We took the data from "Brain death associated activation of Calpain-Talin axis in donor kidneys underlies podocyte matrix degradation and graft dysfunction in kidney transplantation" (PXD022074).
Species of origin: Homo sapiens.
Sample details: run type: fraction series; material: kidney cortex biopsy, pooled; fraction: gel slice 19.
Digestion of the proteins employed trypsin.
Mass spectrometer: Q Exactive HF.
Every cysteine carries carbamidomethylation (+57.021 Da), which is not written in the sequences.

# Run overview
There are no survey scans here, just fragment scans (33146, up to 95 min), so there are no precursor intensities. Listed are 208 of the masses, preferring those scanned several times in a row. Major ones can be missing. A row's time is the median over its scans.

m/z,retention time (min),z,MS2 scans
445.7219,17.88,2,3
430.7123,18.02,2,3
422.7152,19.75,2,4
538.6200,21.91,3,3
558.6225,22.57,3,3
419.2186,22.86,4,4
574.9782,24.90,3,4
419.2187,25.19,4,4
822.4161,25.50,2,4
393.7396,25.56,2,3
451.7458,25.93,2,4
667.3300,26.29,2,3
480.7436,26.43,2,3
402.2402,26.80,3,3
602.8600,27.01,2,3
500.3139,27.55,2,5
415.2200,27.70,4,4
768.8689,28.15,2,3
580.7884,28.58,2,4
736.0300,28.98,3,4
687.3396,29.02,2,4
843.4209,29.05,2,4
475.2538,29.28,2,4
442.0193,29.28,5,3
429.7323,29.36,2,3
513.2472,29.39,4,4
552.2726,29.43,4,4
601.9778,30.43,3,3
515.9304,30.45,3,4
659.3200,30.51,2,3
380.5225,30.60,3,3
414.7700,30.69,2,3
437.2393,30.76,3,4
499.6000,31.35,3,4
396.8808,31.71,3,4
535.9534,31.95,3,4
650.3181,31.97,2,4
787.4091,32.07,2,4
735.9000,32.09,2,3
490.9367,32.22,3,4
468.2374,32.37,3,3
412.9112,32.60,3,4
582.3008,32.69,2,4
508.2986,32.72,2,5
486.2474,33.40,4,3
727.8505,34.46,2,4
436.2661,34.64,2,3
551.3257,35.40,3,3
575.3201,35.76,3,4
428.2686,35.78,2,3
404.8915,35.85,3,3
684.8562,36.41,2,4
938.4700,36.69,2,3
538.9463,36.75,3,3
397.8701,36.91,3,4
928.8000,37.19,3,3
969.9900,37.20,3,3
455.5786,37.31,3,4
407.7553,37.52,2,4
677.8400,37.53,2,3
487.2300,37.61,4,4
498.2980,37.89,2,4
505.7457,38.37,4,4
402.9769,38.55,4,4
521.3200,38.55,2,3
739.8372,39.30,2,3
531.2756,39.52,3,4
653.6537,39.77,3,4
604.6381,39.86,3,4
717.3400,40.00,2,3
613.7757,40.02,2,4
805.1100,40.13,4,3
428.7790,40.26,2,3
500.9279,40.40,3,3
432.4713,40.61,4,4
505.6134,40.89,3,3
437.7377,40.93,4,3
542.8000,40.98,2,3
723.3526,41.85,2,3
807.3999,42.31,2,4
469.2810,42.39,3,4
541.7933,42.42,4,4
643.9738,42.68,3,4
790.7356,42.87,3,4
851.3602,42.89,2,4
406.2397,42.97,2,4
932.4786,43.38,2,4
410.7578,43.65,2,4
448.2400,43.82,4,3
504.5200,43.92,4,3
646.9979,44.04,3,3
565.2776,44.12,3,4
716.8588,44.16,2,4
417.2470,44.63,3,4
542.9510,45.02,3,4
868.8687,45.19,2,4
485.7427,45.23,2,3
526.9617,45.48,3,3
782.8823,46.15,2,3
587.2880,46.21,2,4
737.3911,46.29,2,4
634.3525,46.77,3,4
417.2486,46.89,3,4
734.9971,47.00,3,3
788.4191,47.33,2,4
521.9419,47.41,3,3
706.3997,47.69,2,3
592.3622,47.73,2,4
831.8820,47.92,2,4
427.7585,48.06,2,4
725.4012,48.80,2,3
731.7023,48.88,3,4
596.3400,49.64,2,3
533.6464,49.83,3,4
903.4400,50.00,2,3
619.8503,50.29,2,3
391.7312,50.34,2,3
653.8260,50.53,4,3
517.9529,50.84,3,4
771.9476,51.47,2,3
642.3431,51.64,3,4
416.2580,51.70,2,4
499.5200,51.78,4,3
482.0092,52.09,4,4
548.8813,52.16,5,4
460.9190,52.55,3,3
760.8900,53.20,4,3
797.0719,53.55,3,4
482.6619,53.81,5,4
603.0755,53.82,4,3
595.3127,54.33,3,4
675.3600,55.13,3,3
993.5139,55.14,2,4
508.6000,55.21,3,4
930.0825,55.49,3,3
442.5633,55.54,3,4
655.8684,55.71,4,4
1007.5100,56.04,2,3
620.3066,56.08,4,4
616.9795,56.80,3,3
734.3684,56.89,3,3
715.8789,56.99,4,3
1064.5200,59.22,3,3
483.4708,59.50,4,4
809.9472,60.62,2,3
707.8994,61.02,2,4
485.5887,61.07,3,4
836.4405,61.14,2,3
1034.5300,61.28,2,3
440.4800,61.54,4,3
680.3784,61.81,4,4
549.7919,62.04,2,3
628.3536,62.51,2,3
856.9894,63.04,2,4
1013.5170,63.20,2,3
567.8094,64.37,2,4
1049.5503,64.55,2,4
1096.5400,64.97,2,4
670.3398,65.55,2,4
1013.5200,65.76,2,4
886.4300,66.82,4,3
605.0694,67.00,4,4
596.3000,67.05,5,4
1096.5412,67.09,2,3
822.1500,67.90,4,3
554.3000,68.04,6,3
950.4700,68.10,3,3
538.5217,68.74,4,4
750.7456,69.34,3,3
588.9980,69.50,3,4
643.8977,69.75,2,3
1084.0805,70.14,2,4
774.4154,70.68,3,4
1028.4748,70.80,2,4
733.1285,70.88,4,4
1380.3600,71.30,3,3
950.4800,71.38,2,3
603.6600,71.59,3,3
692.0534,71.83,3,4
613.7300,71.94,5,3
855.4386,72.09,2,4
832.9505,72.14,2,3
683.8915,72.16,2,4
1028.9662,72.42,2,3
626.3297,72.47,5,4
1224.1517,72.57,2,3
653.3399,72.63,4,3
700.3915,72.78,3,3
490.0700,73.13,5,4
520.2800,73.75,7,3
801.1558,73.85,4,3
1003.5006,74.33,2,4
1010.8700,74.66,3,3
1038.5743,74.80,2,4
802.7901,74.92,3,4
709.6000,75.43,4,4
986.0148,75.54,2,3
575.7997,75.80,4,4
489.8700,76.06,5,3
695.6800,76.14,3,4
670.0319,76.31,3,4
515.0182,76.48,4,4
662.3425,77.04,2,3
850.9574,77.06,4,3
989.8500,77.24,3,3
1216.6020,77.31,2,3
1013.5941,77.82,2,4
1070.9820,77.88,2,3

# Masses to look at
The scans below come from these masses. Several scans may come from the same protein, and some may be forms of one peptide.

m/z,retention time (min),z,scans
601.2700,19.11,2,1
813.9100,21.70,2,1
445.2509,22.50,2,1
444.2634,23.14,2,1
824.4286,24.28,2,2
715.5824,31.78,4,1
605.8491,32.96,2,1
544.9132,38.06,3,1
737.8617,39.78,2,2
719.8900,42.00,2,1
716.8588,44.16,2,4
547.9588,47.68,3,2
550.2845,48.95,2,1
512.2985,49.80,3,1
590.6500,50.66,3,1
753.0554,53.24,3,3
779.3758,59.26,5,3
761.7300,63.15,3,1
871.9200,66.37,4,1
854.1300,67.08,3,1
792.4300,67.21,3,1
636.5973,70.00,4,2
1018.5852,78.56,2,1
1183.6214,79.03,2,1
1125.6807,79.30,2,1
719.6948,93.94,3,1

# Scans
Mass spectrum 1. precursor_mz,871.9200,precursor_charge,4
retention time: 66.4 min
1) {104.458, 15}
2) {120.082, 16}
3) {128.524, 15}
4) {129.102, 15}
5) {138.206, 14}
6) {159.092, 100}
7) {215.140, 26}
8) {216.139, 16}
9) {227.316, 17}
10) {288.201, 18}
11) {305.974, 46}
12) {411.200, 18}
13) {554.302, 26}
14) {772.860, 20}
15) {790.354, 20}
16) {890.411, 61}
Fragment matches: 120.082 is imm(F), 159.092 is imm(W), 215.140 is a(2), 288.201 is y(2), 411.200 is b(3)-H2O, 554.302 is y(4), 790.354 is y(14)++, 890.411 is y(16)++
Best match: ELWAALNAWKENFMTVDQDGSGTVEHHELR as its M+1 isotope
Match confidence: 0.50
Other contenders: none found
Source protein: Grancalcin (GCA, P28676), if the peptide is right

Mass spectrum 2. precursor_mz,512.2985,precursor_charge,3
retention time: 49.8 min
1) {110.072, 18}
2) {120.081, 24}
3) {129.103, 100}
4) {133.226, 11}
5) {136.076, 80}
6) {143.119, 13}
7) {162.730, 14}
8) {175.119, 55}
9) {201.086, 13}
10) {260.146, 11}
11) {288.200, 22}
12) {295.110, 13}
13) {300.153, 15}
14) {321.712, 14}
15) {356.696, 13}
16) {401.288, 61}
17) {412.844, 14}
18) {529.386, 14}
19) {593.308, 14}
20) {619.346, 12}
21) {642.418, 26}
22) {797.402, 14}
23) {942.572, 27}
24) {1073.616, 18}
Fragment matches: 136.076 is imm(Y), 175.119 is y(1), 288.200 is y(2), 295.110 is internal-YM, 401.288 is y(3), 529.386 is y(4), 593.308 is b(5), 942.572 is y(8), 1073.616 is y(9)
Best match: KGLYMANDLKLLR
Match confidence: 0.99
Other contenders: none found
Source protein: Glutathione S-transferase kappa 1 (GSTK1, Q9Y2Q3)

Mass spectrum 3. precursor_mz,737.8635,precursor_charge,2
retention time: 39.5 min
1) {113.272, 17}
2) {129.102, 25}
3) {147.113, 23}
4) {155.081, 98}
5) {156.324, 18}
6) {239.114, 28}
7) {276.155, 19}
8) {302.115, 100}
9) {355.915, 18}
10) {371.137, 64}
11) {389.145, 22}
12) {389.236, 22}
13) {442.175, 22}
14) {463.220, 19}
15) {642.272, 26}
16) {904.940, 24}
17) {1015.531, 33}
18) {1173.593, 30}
Fragment matches: 129.102 is y(1)-H2O, 147.113 is y(1), 155.081 is b(2), 276.155 is y(2), 302.115 is b(3), 371.137 is b(4)-H2O, 389.145 is b(4), 389.236 is y(3), 442.175 is b(5)-H2O, 1015.531 is y(9), 1173.593 is y(11)
Best match: (+26.02)-AGM(+15.99)SAEQAQGLLEK
Match confidence: 0.90
Other contenders: none found
Source protein: Glutathione S-transferase kappa 1 (GSTK1, Q9Y2Q3)

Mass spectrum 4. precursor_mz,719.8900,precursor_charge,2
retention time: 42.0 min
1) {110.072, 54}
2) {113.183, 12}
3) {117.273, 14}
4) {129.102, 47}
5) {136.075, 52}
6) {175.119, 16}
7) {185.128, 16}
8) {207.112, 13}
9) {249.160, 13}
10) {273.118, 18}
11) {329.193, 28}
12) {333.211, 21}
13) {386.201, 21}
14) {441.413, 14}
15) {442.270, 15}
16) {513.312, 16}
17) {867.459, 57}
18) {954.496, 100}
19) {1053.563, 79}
Fragment matches: 175.119 is y(1), 185.128 is internal-AL, 273.118 is b(3), 329.193 is y(3), 386.201 is b(4), 442.270 is y(4), 513.312 is y(5), 867.459 is y(8), 954.496 is y(9), 1053.563 is y(10)
Best match: ASNIVSPQEALPGR
Match confidence: 0.99
Other contenders: none found
Source protein: Mitochondrial peptide methionine sulfoxide reductase (MSRA, Q9UJ68)

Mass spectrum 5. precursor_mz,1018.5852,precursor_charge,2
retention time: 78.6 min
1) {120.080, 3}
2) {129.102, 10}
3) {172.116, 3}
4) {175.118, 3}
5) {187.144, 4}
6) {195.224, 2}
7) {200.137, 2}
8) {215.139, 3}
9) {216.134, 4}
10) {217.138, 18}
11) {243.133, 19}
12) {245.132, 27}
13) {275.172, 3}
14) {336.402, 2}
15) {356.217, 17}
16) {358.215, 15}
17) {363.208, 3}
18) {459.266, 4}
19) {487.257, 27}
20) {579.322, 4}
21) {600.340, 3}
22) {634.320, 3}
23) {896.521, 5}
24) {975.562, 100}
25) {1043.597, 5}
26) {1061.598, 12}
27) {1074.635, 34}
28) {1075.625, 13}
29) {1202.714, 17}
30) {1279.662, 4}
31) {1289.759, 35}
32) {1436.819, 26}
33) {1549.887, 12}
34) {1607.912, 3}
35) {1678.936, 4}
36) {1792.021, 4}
Fragment matches: 120.080 is imm(F), 175.118 is y(1), 215.139 is internal-LE-CO, 216.134 is internal-SK, 217.138 is a(2), 243.133 is internal-LE, 245.132 is b(2), 356.217 is internal-ILE, 358.215 is b(3), 487.257 is b(4), 579.322 is y(5), 600.340 is b(5), 896.521 is y(16)++, 975.562 is y(9), 1043.597 is b(9)-H2O, 1061.598 is b(9), 1074.635 is y(10), 1202.714 is y(11), 1289.759 is y(12), 1436.819 is y(13), 1549.887 is y(14), 1678.936 is y(15), 1792.021 is y(16)
Best match: MILELFSKVPSLVGSFIR
Match confidence: 0.99
Other contenders: none found
Source protein: Glutathione S-transferase omega-1 (GSTO1, P78417)

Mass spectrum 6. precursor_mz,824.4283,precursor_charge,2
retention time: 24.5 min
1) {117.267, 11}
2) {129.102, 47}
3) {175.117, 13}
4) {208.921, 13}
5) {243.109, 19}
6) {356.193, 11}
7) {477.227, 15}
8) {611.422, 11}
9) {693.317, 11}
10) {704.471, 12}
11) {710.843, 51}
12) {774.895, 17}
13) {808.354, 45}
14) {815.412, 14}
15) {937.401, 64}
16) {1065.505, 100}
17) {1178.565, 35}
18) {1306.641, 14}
Fragment matches: 175.117 is y(1), 243.109 is internal-NQ, 356.193 is internal-NQL, 477.227 is y(4), 710.843 is y(12)++, 774.895 is y(13)++, 808.354 is y(7), 815.412 is p-H2O++, 937.401 is y(8), 1065.505 is y(9), 1178.565 is y(10), 1306.641 is y(11)
Best match: VKNQLKETTEAACR
Match confidence: 0.99
Other contenders: none found
Source protein: Glutathione S-transferase kappa 1 (GSTK1, Q9Y2Q3)

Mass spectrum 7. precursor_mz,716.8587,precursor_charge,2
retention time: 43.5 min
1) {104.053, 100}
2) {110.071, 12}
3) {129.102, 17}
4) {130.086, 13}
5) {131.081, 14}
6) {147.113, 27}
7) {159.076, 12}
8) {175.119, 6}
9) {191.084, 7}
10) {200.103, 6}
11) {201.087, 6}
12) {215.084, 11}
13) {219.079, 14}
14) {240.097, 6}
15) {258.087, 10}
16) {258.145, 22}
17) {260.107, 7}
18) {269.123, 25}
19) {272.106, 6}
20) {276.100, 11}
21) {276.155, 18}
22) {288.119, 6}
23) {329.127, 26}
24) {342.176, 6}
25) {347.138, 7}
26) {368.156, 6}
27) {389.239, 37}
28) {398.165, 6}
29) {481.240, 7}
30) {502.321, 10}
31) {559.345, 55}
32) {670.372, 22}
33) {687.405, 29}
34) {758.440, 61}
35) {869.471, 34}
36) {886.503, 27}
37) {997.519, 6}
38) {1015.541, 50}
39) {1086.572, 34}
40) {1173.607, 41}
Compared with scan 3, this peptide measures about 42.01 Da lighter. Shared peaks include scan 3's y(1), y(2), y(3), y(9) and y(11). Moved by the same mass: scan 3's b(3) to 260.107, b(4) to 347.138.
Fragment matches: 104.053 is imm(M), 129.102 is y(1)-H2O, 130.086 is y(1)-NH3, 131.081 is internal-SA-CO, 147.113 is y(1), 159.076 is internal-SA, 191.084 is internal-MS-CO, 200.103 is internal-QA, 201.087 is internal-AE, 219.079 is internal-MS, 258.145 is y(2)-H2O, 260.107 is b(3), 276.100 is internal-GMS, 276.155 is y(2), 288.119 is internal-SAE, 329.127 is b(4)-H2O, 347.138 is b(4), 389.239 is y(3), 502.321 is y(4), 559.345 is y(5), 670.372 is y(6)-NH3, 687.405 is y(6), 758.440 is y(7), 869.471 is y(8)-NH3, 886.503 is y(8), 997.519 is y(9)-H2O, 1015.541 is y(9), 1086.572 is y(10), 1173.607 is y(11)
Best match: AGMSAEQAQGLLEK
Match confidence: 0.99
Other contenders: none found
Source protein: Glutathione S-transferase kappa 1 (GSTK1, Q9Y2Q3)

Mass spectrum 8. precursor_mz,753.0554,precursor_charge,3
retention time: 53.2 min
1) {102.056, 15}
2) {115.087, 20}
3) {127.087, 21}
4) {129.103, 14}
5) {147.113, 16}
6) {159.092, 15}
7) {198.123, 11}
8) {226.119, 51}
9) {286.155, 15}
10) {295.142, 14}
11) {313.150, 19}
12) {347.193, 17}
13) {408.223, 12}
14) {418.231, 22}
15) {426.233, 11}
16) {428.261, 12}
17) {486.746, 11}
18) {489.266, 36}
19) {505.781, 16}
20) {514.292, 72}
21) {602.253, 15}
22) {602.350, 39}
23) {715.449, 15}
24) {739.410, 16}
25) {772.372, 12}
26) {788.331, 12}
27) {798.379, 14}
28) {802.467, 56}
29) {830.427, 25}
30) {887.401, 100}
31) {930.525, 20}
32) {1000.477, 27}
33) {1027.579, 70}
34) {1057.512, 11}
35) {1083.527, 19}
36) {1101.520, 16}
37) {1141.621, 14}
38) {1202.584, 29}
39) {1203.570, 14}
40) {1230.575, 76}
Fragment matches: 102.056 is imm(E), 129.103 is y(1)-H2O, 147.113 is y(1), 159.092 is imm(W), 198.123 is internal-PQ-CO, 226.119 is internal-PQ, 286.155 is b(2), 295.142 is internal-PQS-H2O, 313.150 is internal-PQS, 347.193 is y(3), 418.231 is y(4), 426.233 is internal-PQSI, 489.266 is y(5), 505.781 is y(10)-NH3++, 514.292 is y(10)++, 602.350 is y(6), 772.372 is b(6), 802.467 is y(8), 887.401 is b(7), 930.525 is y(9), 1000.477 is b(8), 1027.579 is y(10), 1083.527 is b(9)-H2O, 1202.584 is a(10), 1230.575 is b(10)
Best match: VWSRNEDITEPQSILAAAEK
Match confidence: 0.99
Other contenders: none found
Source protein: Glutathione S-transferase kappa 1 (GSTK1, Q9Y2Q3)

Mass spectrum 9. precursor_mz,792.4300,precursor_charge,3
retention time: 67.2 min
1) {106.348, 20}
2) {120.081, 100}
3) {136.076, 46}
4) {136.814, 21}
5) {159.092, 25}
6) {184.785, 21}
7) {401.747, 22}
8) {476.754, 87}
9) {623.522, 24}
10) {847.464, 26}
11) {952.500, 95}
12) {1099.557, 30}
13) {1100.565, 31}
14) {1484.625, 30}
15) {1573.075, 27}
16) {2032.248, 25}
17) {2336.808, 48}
Fragment matches: 120.081 is imm(F), 136.076 is imm(Y), 476.754 is y(9)++, 847.464 is b(7), 952.500 is y(9), 1099.557 is y(10), 1100.565 is y(10) iso1
Best match: YSNKLQILNSIFPGIGCPVPR as its M+2 isotope
Match confidence: 0.45
Other contenders: YSNKLQILN(+0.98)SIFPGIGCPVPR as its M+1 isotope, probability 0.15
The 1 Da shift has two readings: isotope or deamidation.
Source protein: E3 ubiquitin-protein ligase MARCHF5 (MARCHF5, Q9NX47), if the peptide is right

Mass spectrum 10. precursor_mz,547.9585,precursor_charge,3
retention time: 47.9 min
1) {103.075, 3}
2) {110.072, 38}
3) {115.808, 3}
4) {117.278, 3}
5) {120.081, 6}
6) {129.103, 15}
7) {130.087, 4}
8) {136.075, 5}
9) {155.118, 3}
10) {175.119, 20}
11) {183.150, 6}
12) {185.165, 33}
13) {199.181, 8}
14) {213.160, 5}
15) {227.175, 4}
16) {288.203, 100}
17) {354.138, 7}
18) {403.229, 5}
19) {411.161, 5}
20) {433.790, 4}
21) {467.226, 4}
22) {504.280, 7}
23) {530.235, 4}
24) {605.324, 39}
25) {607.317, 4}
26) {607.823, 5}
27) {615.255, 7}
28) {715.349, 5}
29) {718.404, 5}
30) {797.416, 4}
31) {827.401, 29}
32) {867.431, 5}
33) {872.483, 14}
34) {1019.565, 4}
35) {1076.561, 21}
Fragment matches: 110.072 is imm(H), 120.081 is imm(F), 175.119 is y(1), 185.165 is a(2), 213.160 is b(2), 288.203 is y(2), 354.138 is internal-SEH, 403.229 is y(3), 411.161 is internal-SEHG, 467.226 is internal-LSEH, 504.280 is y(4), 605.324 is y(5), 607.317 is y(11)++, 607.823 is y(11)++ iso1, 715.349 is y(13)++, 718.404 is y(6), 827.401 is b(8), 872.483 is y(8), 1019.565 is y(9), 1076.561 is y(10)
Best match: VLSEHGFGPITTDIR
Match confidence: 0.99
Other contenders: none found
Source protein: Mitochondrial peptide methionine sulfoxide reductase (MSRA, Q9UJ68)

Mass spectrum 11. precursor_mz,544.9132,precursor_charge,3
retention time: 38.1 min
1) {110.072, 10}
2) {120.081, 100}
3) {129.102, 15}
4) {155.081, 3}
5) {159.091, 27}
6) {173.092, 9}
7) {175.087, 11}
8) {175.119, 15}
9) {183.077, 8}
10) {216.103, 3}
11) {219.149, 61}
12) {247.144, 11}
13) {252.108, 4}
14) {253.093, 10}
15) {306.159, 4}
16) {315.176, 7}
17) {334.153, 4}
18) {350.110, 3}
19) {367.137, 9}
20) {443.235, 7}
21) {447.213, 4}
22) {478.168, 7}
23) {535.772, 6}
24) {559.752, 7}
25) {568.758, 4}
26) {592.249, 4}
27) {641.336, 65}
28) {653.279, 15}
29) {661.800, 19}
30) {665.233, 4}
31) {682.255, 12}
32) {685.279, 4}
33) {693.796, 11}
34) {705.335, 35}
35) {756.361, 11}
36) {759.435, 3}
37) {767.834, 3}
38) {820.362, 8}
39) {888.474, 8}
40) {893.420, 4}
Fragment matches: 110.072 is imm(H), 120.081 is imm(F), 159.091 is imm(W), 175.119 is y(1), 219.149 is a(2), 247.144 is b(2), 252.108 is internal-NH, 253.093 is internal-HD, 306.159 is internal-FW-CO, 315.176 is y(3)-CH4SO, 334.153 is internal-FW, 367.137 is internal-NHD, 443.235 is y(4)-CH4SO, 592.249 is y(10)-NH3++, 641.336 is y(6)-CH4SO, 661.800 is y(11)-CH4SO++, 685.279 is y(11)-NH3++, 693.796 is y(11)++, 705.335 is y(6), 756.361 is y(7)-CH4SO, 820.362 is y(7), 893.420 is y(8)-CH4SO
Best match: VFWENHDPTQGM(+15.99)R
Match confidence: 0.90
Other contenders: none found
Source protein: Mitochondrial peptide methionine sulfoxide reductase (MSRA, Q9UJ68)

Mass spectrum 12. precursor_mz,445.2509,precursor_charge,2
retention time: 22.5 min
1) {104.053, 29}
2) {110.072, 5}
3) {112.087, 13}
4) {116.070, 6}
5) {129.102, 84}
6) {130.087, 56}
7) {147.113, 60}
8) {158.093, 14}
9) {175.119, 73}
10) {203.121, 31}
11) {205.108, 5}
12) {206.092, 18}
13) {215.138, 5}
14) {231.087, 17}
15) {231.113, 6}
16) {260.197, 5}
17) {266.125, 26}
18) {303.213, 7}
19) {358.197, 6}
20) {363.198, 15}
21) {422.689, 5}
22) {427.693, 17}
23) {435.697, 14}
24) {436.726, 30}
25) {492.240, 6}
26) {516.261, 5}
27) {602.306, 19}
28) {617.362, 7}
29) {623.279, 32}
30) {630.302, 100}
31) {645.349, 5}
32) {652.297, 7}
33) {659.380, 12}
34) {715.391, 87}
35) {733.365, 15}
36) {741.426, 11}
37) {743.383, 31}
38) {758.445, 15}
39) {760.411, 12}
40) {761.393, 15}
Fragment matches: 104.053 is imm(M), 112.087 is imm(R-NH3), 129.102 is y(1)-H2O, 130.087 is y(1)-NH3, 147.113 is y(1), 203.121 is a(2), 231.113 is b(2), 260.197 is y(2), 363.198 is b(6)-H2O++, 516.261 is b(4), 602.306 is a(5), 630.302 is b(5), 659.380 is y(5), 715.391 is a(6), 741.426 is y(6)-NH3, 743.383 is b(6), 758.445 is y(6)
Best match: MVRENLK
Match confidence: 0.98
Other contenders: none found
Source protein: 1-acyl-sn-glycerol-3-phosphate acyltransferase beta (AGPAT2, O15120)

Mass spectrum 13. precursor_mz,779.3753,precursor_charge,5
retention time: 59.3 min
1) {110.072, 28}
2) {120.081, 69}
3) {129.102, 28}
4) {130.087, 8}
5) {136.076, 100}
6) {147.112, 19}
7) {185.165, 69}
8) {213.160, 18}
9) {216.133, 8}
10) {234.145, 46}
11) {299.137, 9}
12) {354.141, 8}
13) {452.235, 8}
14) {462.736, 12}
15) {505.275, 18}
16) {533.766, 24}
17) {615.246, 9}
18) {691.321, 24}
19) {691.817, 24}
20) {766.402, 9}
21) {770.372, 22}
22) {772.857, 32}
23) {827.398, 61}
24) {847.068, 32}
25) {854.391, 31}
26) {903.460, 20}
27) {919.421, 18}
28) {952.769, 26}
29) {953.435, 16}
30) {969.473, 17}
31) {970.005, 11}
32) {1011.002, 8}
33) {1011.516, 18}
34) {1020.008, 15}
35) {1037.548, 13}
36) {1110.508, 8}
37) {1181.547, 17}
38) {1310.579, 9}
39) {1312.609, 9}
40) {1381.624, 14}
Fragment matches: 110.072 is imm(H), 120.081 is imm(F), 129.102 is y(1)-H2O, 130.087 is y(1)-NH3, 136.076 is imm(Y), 147.112 is y(1), 185.165 is a(2), 213.160 is b(2), 216.133 is y(2)-H2O, 234.145 is y(2), 354.141 is internal-SEH, 452.235 is y(7)++, 462.736 is b(9)++, 533.766 is y(8)++, 691.321 is y(11)++, 691.817 is y(11)++ iso1, 766.402 is y(6), 770.372 is b(7), 772.857 is y(12)++, 827.398 is b(8), 847.068 is y(20)+++, 854.391 is y(13)++, 903.460 is y(7), 919.421 is y(14)-NH3++, 952.769 is y(23)+++, 969.473 is b(18)++, 1011.002 is b(19)-H2O++, 1011.516 is b(19)-NH3++, 1020.008 is b(19)++, 1037.548 is b(10), 1181.547 is y(9), 1310.579 is y(10), 1381.624 is y(11)
Best match: VLSEHGFGPITTDIREGQTFYYAEDYHQQYLSK
Match confidence: 0.99
Other contenders: none found
Source protein: Mitochondrial peptide methionine sulfoxide reductase (MSRA, Q9UJ68)

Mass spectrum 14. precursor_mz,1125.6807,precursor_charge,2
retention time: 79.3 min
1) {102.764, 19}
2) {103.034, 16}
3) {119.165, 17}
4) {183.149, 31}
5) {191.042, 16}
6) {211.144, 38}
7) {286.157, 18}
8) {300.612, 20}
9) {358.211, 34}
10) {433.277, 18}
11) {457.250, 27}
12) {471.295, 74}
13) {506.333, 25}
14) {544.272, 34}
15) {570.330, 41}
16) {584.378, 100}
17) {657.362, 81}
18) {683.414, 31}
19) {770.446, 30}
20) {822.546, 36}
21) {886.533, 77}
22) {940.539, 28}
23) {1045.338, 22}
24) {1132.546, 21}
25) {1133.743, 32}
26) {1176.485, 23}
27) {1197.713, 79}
Fragment matches: 358.211 is internal-PLF, 471.295 is internal-PLFL, 544.272 is b(5), 570.330 is internal-PVM(+15.99)LI, 584.378 is internal-PLFLL, 657.362 is b(6), 683.414 is internal-PVM(+15.99)LIL, 770.446 is b(7), 886.533 is y(8), 940.539 is b(9), 1197.713 is y(11)
Best match: ADPLFLLIGLPTIPVM(+15.99)LILGK
Match confidence: 0.90
Other contenders: none found
Source protein: E3 ubiquitin-protein ligase MARCHF5 (MARCHF5, Q9NX47)

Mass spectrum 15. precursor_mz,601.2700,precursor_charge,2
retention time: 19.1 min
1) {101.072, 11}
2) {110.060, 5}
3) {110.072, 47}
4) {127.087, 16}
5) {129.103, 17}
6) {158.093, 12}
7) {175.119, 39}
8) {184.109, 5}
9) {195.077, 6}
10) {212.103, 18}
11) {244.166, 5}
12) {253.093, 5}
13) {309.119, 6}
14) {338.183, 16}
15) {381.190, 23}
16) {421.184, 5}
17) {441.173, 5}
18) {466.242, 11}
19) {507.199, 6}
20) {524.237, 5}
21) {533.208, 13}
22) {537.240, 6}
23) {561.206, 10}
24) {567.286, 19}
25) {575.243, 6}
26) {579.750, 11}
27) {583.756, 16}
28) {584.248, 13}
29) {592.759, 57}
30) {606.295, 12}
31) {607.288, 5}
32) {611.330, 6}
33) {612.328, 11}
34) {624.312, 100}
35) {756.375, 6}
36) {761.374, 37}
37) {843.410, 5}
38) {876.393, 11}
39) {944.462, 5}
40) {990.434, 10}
Fragment matches: 101.072 is imm(Q), 110.072 is imm(H), 127.087 is a(1), 158.093 is y(1)-NH3, 175.119 is y(1), 184.109 is a(2), 195.077 is b(2)-NH3, 212.103 is b(2), 253.093 is internal-DH, 309.119 is b(3)-NH3, 338.183 is y(2), 381.190 is y(6)++, 441.173 is b(4), 466.242 is y(3), 524.237 is y(9)++, 561.206 is b(5)-NH3, 567.286 is y(4), 592.759 is p-NH3++, 606.295 is y(5)-H2O, 607.288 is y(5)-NH3, 624.312 is y(5), 761.374 is y(6), 876.393 is y(7), 990.434 is y(8)
Best match: (+26.02)-QGNDHGTQYR
Match confidence: 0.80
Other contenders: none found
Source protein: Mitochondrial peptide methionine sulfoxide reductase (MSRA, Q9UJ68), if the peptide is right

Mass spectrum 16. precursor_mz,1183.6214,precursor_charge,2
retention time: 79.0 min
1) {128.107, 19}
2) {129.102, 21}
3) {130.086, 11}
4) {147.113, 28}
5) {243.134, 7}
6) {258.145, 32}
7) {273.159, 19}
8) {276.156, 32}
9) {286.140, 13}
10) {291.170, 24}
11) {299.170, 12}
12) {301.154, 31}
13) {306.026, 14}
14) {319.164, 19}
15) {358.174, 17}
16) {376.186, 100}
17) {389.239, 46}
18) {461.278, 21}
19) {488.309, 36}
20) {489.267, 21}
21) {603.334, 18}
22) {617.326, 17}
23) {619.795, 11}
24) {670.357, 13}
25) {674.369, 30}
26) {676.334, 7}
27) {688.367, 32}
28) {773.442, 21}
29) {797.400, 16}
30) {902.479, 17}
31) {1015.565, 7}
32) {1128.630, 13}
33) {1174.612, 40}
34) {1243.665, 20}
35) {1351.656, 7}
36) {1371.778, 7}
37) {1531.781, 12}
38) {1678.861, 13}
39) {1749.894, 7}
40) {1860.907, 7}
Fragment matches: 128.107 is a(1), 129.102 is y(1)-H2O, 130.086 is y(1)-NH3, 147.113 is y(1), 243.134 is internal-LE, 258.145 is y(2)-H2O, 276.156 is y(2), 286.140 is internal-VAD, 291.170 is a(2), 299.170 is internal-GIQ, 301.154 is b(2)-H2O, 319.164 is b(2), 358.174 is b(3)-H2O, 376.186 is b(3), 389.239 is y(3), 461.278 is a(4), 488.309 is y(4), 489.267 is b(4), 603.334 is y(5), 617.326 is b(5), 619.795 is b(10)++, 670.357 is b(6)-H2O, 674.369 is y(6), 676.334 is b(11)++, 688.367 is b(6), 773.442 is y(7), 797.400 is b(13)++, 902.479 is y(8), 1015.565 is y(9), 1128.630 is y(10), 1174.612 is p-H2O++, 1243.665 is y(11), 1351.656 is b(11), 1371.778 is y(12), 1531.781 is y(13), 1678.861 is y(14), 1749.894 is y(15), 1860.907 is b(16)-H2O
Best match: (+42.01)-LYGIQAFCKDLLEVADVLEK
Match confidence: 0.85
Other contenders: none found
Source protein: GrpE protein homolog 1, mitochondrial (GRPEL1, Q9HAV7)

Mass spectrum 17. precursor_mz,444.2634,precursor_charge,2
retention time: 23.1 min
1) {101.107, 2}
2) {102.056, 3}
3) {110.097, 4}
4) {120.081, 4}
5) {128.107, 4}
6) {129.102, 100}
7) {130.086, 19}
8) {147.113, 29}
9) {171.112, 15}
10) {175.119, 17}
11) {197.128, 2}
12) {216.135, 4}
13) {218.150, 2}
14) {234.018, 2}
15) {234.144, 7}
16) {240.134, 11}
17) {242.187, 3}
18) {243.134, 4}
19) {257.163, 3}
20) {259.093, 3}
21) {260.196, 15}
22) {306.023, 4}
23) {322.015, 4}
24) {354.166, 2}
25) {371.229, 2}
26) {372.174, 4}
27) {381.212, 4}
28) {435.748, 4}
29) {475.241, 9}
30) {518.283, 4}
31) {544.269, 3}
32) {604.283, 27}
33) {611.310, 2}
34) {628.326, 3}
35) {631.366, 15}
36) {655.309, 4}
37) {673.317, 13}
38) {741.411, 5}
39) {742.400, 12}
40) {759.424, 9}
Fragment matches: 101.107 is a(1), 102.056 is imm(E), 129.102 is y(1)-H2O, 130.086 is y(1)-NH3, 147.113 is y(1), 240.134 is b(2)-NH3, 242.187 is y(2)-H2O, 257.163 is b(2), 260.196 is y(2), 354.166 is internal-IEE-H2O, 371.229 is y(3)-H2O, 372.174 is internal-IEE, 435.748 is p-NH3++, 518.283 is y(4), 611.310 is b(5)-NH3, 628.326 is b(5), 631.366 is y(5), 741.411 is b(6), 742.400 is y(6)-NH3, 759.424 is y(6)
Best match: KQIEELK
Match confidence: 0.85
Other contenders: none found

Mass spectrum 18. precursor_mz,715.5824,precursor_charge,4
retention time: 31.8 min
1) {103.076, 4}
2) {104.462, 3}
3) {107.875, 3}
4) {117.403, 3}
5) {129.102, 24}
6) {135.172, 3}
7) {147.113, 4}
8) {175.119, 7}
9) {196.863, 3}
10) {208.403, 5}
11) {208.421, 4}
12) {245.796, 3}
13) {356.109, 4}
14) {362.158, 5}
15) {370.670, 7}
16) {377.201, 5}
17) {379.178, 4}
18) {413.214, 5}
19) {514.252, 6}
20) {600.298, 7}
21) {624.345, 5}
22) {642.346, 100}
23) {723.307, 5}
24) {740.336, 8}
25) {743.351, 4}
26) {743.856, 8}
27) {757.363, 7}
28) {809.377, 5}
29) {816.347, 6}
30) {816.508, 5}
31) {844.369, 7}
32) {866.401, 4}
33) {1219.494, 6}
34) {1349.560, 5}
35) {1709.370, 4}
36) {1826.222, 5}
Fragment matches: 129.102 is y(1)-H2O, 147.113 is y(1), 370.670 is b(7)-NH3++, 377.201 is y(3), 379.178 is b(7)++, 413.214 is internal-GQNL, 624.345 is y(6)-H2O, 642.346 is y(6), 740.336 is b(7)-NH3, 743.351 is y(14)++, 757.363 is b(7), 866.401 is y(16)++
Best match: QKNSGQNLEEDMGQSEQKADPPATEK
Match confidence: 0.60
Other contenders: none found
Source protein: GrpE protein homolog 1, mitochondrial (GRPEL1, Q9HAV7), if the peptide is right

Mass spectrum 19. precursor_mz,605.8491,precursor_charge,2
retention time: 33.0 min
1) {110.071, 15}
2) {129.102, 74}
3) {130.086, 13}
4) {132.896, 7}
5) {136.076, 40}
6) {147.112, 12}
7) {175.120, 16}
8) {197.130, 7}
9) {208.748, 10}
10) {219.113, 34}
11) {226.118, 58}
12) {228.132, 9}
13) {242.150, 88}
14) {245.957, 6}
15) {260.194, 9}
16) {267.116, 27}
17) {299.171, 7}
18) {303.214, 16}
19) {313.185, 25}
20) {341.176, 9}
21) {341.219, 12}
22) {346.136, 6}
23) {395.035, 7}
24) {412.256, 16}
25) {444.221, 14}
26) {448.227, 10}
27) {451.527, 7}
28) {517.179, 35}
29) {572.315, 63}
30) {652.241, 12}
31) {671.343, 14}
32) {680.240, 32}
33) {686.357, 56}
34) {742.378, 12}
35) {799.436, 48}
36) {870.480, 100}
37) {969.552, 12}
Fragment matches: 129.102 is y(1)-H2O, 130.086 is y(1)-NH3, 147.112 is y(1), 228.132 is internal-IN, 242.150 is b(3), 299.171 is internal-AIN, 303.214 is y(2), 341.219 is b(4), 412.256 is b(5), 572.315 is y(5), 686.357 is y(6), 799.436 is y(7), 870.480 is y(8), 969.552 is y(9)
Best match: GALVAINPGDRK
Match confidence: 0.99
Other contenders: none found
Source protein: Thiopurine S-methyltransferase (TPMT, P51580)

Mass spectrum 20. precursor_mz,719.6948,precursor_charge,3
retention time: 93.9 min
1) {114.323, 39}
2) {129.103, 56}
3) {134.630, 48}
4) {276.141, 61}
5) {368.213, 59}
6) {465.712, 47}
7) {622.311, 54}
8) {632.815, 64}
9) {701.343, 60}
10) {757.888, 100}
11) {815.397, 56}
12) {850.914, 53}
Fragment matches: 368.213 is y(6)++, 632.815 is y(11)++, 701.343 is y(12)++, 757.888 is y(13)++, 815.397 is y(14)++, 850.914 is y(15)++
Best match: LSGAQADLHIEDGDSIRFGR
Match confidence: 0.90
Other contenders: none found
Source protein: Persulfide dioxygenase ETHE1, mitochondrial (ETHE1, O95571)

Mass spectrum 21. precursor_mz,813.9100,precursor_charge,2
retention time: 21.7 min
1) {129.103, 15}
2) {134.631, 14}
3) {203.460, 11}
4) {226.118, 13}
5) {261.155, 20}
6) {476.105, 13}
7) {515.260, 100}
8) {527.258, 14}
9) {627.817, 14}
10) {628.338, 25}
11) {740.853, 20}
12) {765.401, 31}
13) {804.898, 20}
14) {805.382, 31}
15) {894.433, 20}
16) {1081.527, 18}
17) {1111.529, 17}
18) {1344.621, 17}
Fragment matches: 129.103 is y(1)-H2O, 261.155 is y(2), 515.260 is b(5), 628.338 is b(6), 765.401 is b(7), 804.898 is p-NH3++, 894.433 is b(8), 1111.529 is y(9)
Best match: SRGVDLHEQSQQNK as its M+1 isotope
Match confidence: 0.80
Other contenders: none found
Source protein: Ras-related protein Rab-5B (RAB5B, P61020), if the peptide is right

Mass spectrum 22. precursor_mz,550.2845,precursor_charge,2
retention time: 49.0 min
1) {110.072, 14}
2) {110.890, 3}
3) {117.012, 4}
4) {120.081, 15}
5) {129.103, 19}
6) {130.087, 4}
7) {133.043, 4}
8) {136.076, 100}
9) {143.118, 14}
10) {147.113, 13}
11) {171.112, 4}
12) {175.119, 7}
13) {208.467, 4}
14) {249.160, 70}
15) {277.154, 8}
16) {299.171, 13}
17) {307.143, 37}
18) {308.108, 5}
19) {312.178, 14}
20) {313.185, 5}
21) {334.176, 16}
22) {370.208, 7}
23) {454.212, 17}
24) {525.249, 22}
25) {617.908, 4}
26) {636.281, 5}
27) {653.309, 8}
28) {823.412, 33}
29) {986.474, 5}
Fragment matches: 120.081 is imm(F), 129.103 is y(1)-H2O, 130.087 is y(1)-NH3, 133.043 is imm(C(cam)), 136.076 is imm(Y), 143.118 is internal-GI-CO, 147.113 is y(1), 171.112 is internal-GI, 249.160 is a(2), 277.154 is b(2), 299.171 is internal-GIQ, 307.143 is y(2), 308.108 is internal-FC, 313.185 is internal-IQA, 334.176 is b(3), 370.208 is internal-GIQA, 454.212 is y(3), 525.249 is y(4), 636.281 is y(5)-NH3, 653.309 is y(5), 823.412 is y(7), 986.474 is y(8)
Best match: LYGIQAFCK
Match confidence: 0.99
Other contenders: none found
Source protein: GrpE protein homolog 1, mitochondrial (GRPEL1, Q9HAV7)

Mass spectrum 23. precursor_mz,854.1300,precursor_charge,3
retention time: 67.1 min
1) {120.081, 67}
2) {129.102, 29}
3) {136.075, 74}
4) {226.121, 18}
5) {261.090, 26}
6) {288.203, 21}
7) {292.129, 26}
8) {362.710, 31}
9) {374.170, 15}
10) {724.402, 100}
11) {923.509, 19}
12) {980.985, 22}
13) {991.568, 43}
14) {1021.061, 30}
Fragment matches: 261.090 is b(2), 362.710 is y(7)++, 374.170 is b(3), 724.402 is y(7), 991.568 is y(10)
Best match: MELLAHLLGEKWM(+15.99)GPIPPAVNAR as its M+1 isotope
Match confidence: 0.50
Other contenders: MELLAHLLGEKW(+15.99)MGPIPPAVNAR as its M+1 isotope, probability 0.10
The peaks do not settle the modification site.
Source protein: Glutathione S-transferase kappa 1 (GSTK1, Q9Y2Q3), if the peptide is right

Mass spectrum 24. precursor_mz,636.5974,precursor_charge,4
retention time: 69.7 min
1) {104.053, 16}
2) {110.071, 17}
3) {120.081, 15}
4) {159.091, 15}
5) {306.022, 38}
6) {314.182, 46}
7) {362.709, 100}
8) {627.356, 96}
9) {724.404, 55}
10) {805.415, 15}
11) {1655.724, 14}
Fragment matches: 104.053 is imm(M), 110.071 is imm(H), 159.091 is imm(W), 314.182 is y(6)++, 362.709 is y(7)++, 627.356 is y(6), 724.404 is y(7), 805.415 is b(14)++
Best match: MELLAHLLGEKWMGPIPPAVNAR
Match confidence: 0.60
Other contenders: none found
Source protein: Glutathione S-transferase kappa 1 (GSTK1, Q9Y2Q3), if the peptide is right

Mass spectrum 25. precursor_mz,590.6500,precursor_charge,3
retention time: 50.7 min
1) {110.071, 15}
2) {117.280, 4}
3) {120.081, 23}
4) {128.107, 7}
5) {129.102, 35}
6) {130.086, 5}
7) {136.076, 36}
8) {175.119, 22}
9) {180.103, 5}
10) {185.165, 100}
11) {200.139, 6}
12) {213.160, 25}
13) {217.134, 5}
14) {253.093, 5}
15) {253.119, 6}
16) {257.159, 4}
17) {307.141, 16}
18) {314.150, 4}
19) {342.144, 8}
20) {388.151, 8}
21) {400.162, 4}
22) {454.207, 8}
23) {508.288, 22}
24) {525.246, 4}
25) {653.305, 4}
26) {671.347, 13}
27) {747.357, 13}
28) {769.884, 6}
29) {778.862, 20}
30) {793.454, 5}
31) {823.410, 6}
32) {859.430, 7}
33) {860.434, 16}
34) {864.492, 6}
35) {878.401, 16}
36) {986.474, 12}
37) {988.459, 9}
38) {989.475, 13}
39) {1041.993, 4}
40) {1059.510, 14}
Fragment matches: 120.081 is imm(F), 129.102 is y(1)-H2O, 130.086 is y(1)-NH3, 136.076 is imm(Y), 185.165 is a(2), 200.139 is internal-AK, 213.160 is b(2), 307.141 is y(2), 454.207 is y(3), 525.246 is y(4), 653.305 is y(5), 769.884 is y(13)-H2O++, 823.410 is y(7), 986.474 is y(8)
Best match: LVEEAKLYGIQAFCK as its M+1 isotope
Match confidence: 0.99
Other contenders: none found
Source protein: GrpE protein homolog 1, mitochondrial (GRPEL1, Q9HAV7)

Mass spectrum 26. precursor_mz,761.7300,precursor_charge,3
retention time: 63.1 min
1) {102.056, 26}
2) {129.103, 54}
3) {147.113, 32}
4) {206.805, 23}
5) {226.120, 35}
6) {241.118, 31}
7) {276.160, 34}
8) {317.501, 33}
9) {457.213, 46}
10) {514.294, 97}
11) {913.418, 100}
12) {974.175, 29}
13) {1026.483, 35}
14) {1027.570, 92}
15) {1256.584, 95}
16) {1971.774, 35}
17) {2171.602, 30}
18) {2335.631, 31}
Fragment matches: 102.056 is imm(E), 129.103 is y(1)-H2O, 147.113 is y(1), 226.120 is internal-PQ, 276.160 is y(2), 457.213 is b(7)++, 514.294 is y(10)++, 913.418 is b(7), 1026.483 is b(8), 1027.570 is y(10), 1256.584 is b(10)
Best match: (+26.02)-VWSRNEDITEPQSILAAAEK
Match confidence: 0.40
Other contenders: none found
Source protein: Glutathione S-transferase kappa 1 (GSTK1, Q9Y2Q3), if the peptide is right

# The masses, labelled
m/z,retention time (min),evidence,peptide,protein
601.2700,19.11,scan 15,(+26.02)-QGNDHGTQYR (uncertain),"MSRA, if the peptide is right"
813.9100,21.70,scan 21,SRGVDLHEQSQQNK as its M+1 isotope (uncertain),"RAB5B, if the peptide is right"
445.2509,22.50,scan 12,MVRENLK,AGPAT2
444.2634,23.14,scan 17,KQIEELK,-
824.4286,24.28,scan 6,VKNQLKETTEAACR,GSTK1
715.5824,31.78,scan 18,QKNSGQNLEEDMGQSEQKADPPATEK (uncertain),"GRPEL1, if the peptide is right"
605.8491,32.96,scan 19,GALVAINPGDRK,TPMT
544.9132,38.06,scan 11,VFWENHDPTQGM(+15.99)R,MSRA
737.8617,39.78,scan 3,(+26.02)-AGM(+15.99)SAEQAQGLLEK,GSTK1
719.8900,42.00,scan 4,ASNIVSPQEALPGR,MSRA
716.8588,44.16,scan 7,AGMSAEQAQGLLEK,GSTK1
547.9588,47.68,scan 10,VLSEHGFGPITTDIR,MSRA
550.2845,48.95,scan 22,LYGIQAFCK,GRPEL1
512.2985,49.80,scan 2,KGLYMANDLKLLR,GSTK1
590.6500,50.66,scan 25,LVEEAKLYGIQAFCK as its M+1 isotope,GRPEL1
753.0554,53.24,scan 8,VWSRNEDITEPQSILAAAEK,GSTK1
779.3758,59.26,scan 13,VLSEHGFGPITTDIREGQTFYYAEDYHQQYLSK,MSRA
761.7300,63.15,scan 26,(+26.02)-VWSRNEDITEPQSILAAAEK (only a guess),"GSTK1, if the peptide is right"
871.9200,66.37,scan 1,ELWAALNAWKENFMTVDQDGSGTVEHHELR as its M+1 isotope (uncertain),"GCA, if the peptide is right"
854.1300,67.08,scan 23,MELLAHLLGEKWM(+15.99)GPIPPAVNAR as its M+1 isotope (uncertain),"GSTK1, if the peptide is right"
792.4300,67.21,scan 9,YSNKLQILNSIFPGIGCPVPR as its M+2 isotope (only a guess),"MARCHF5, if the peptide is right"
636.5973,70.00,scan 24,MELLAHLLGEKWMGPIPPAVNAR (uncertain),"GSTK1, if the peptide is right"
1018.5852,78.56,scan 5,MILELFSKVPSLVGSFIR,GSTO1
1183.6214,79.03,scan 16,(+42.01)-LYGIQAFCKDLLEVADVLEK,GRPEL1
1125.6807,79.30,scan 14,ADPLFLLIGLPTIPVM(+15.99)LILGK,MARCHF5
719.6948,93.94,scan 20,LSGAQADLHIEDGDSIRFGR,ETHE1

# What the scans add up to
- Scans 2, 3, 6, 7 and 8: 4 peptides of Glutathione S-transferase kappa 1 (GSTK1, Q9Y2Q3). These scans cover residues 62-74, 125-158 and 164-177 of its 226 residues. Scans 23, 24 and 26 may belong here too.
- Scans 4, 10, 11 and 13: 4 peptides of Mitochondrial peptide methionine sulfoxide reductase (MSRA, Q9UJ68). These scans cover residues 27-40, 136-148 and 182-214 of its 235 residues. Scan 15 may belong here too.
- Scans 16, 22 and 25: 3 peptides of GrpE protein homolog 1, mitochondrial (GRPEL1, Q9HAV7). These scans cover residues 95-120 of its 217 residues. Scan 18 may belong here too.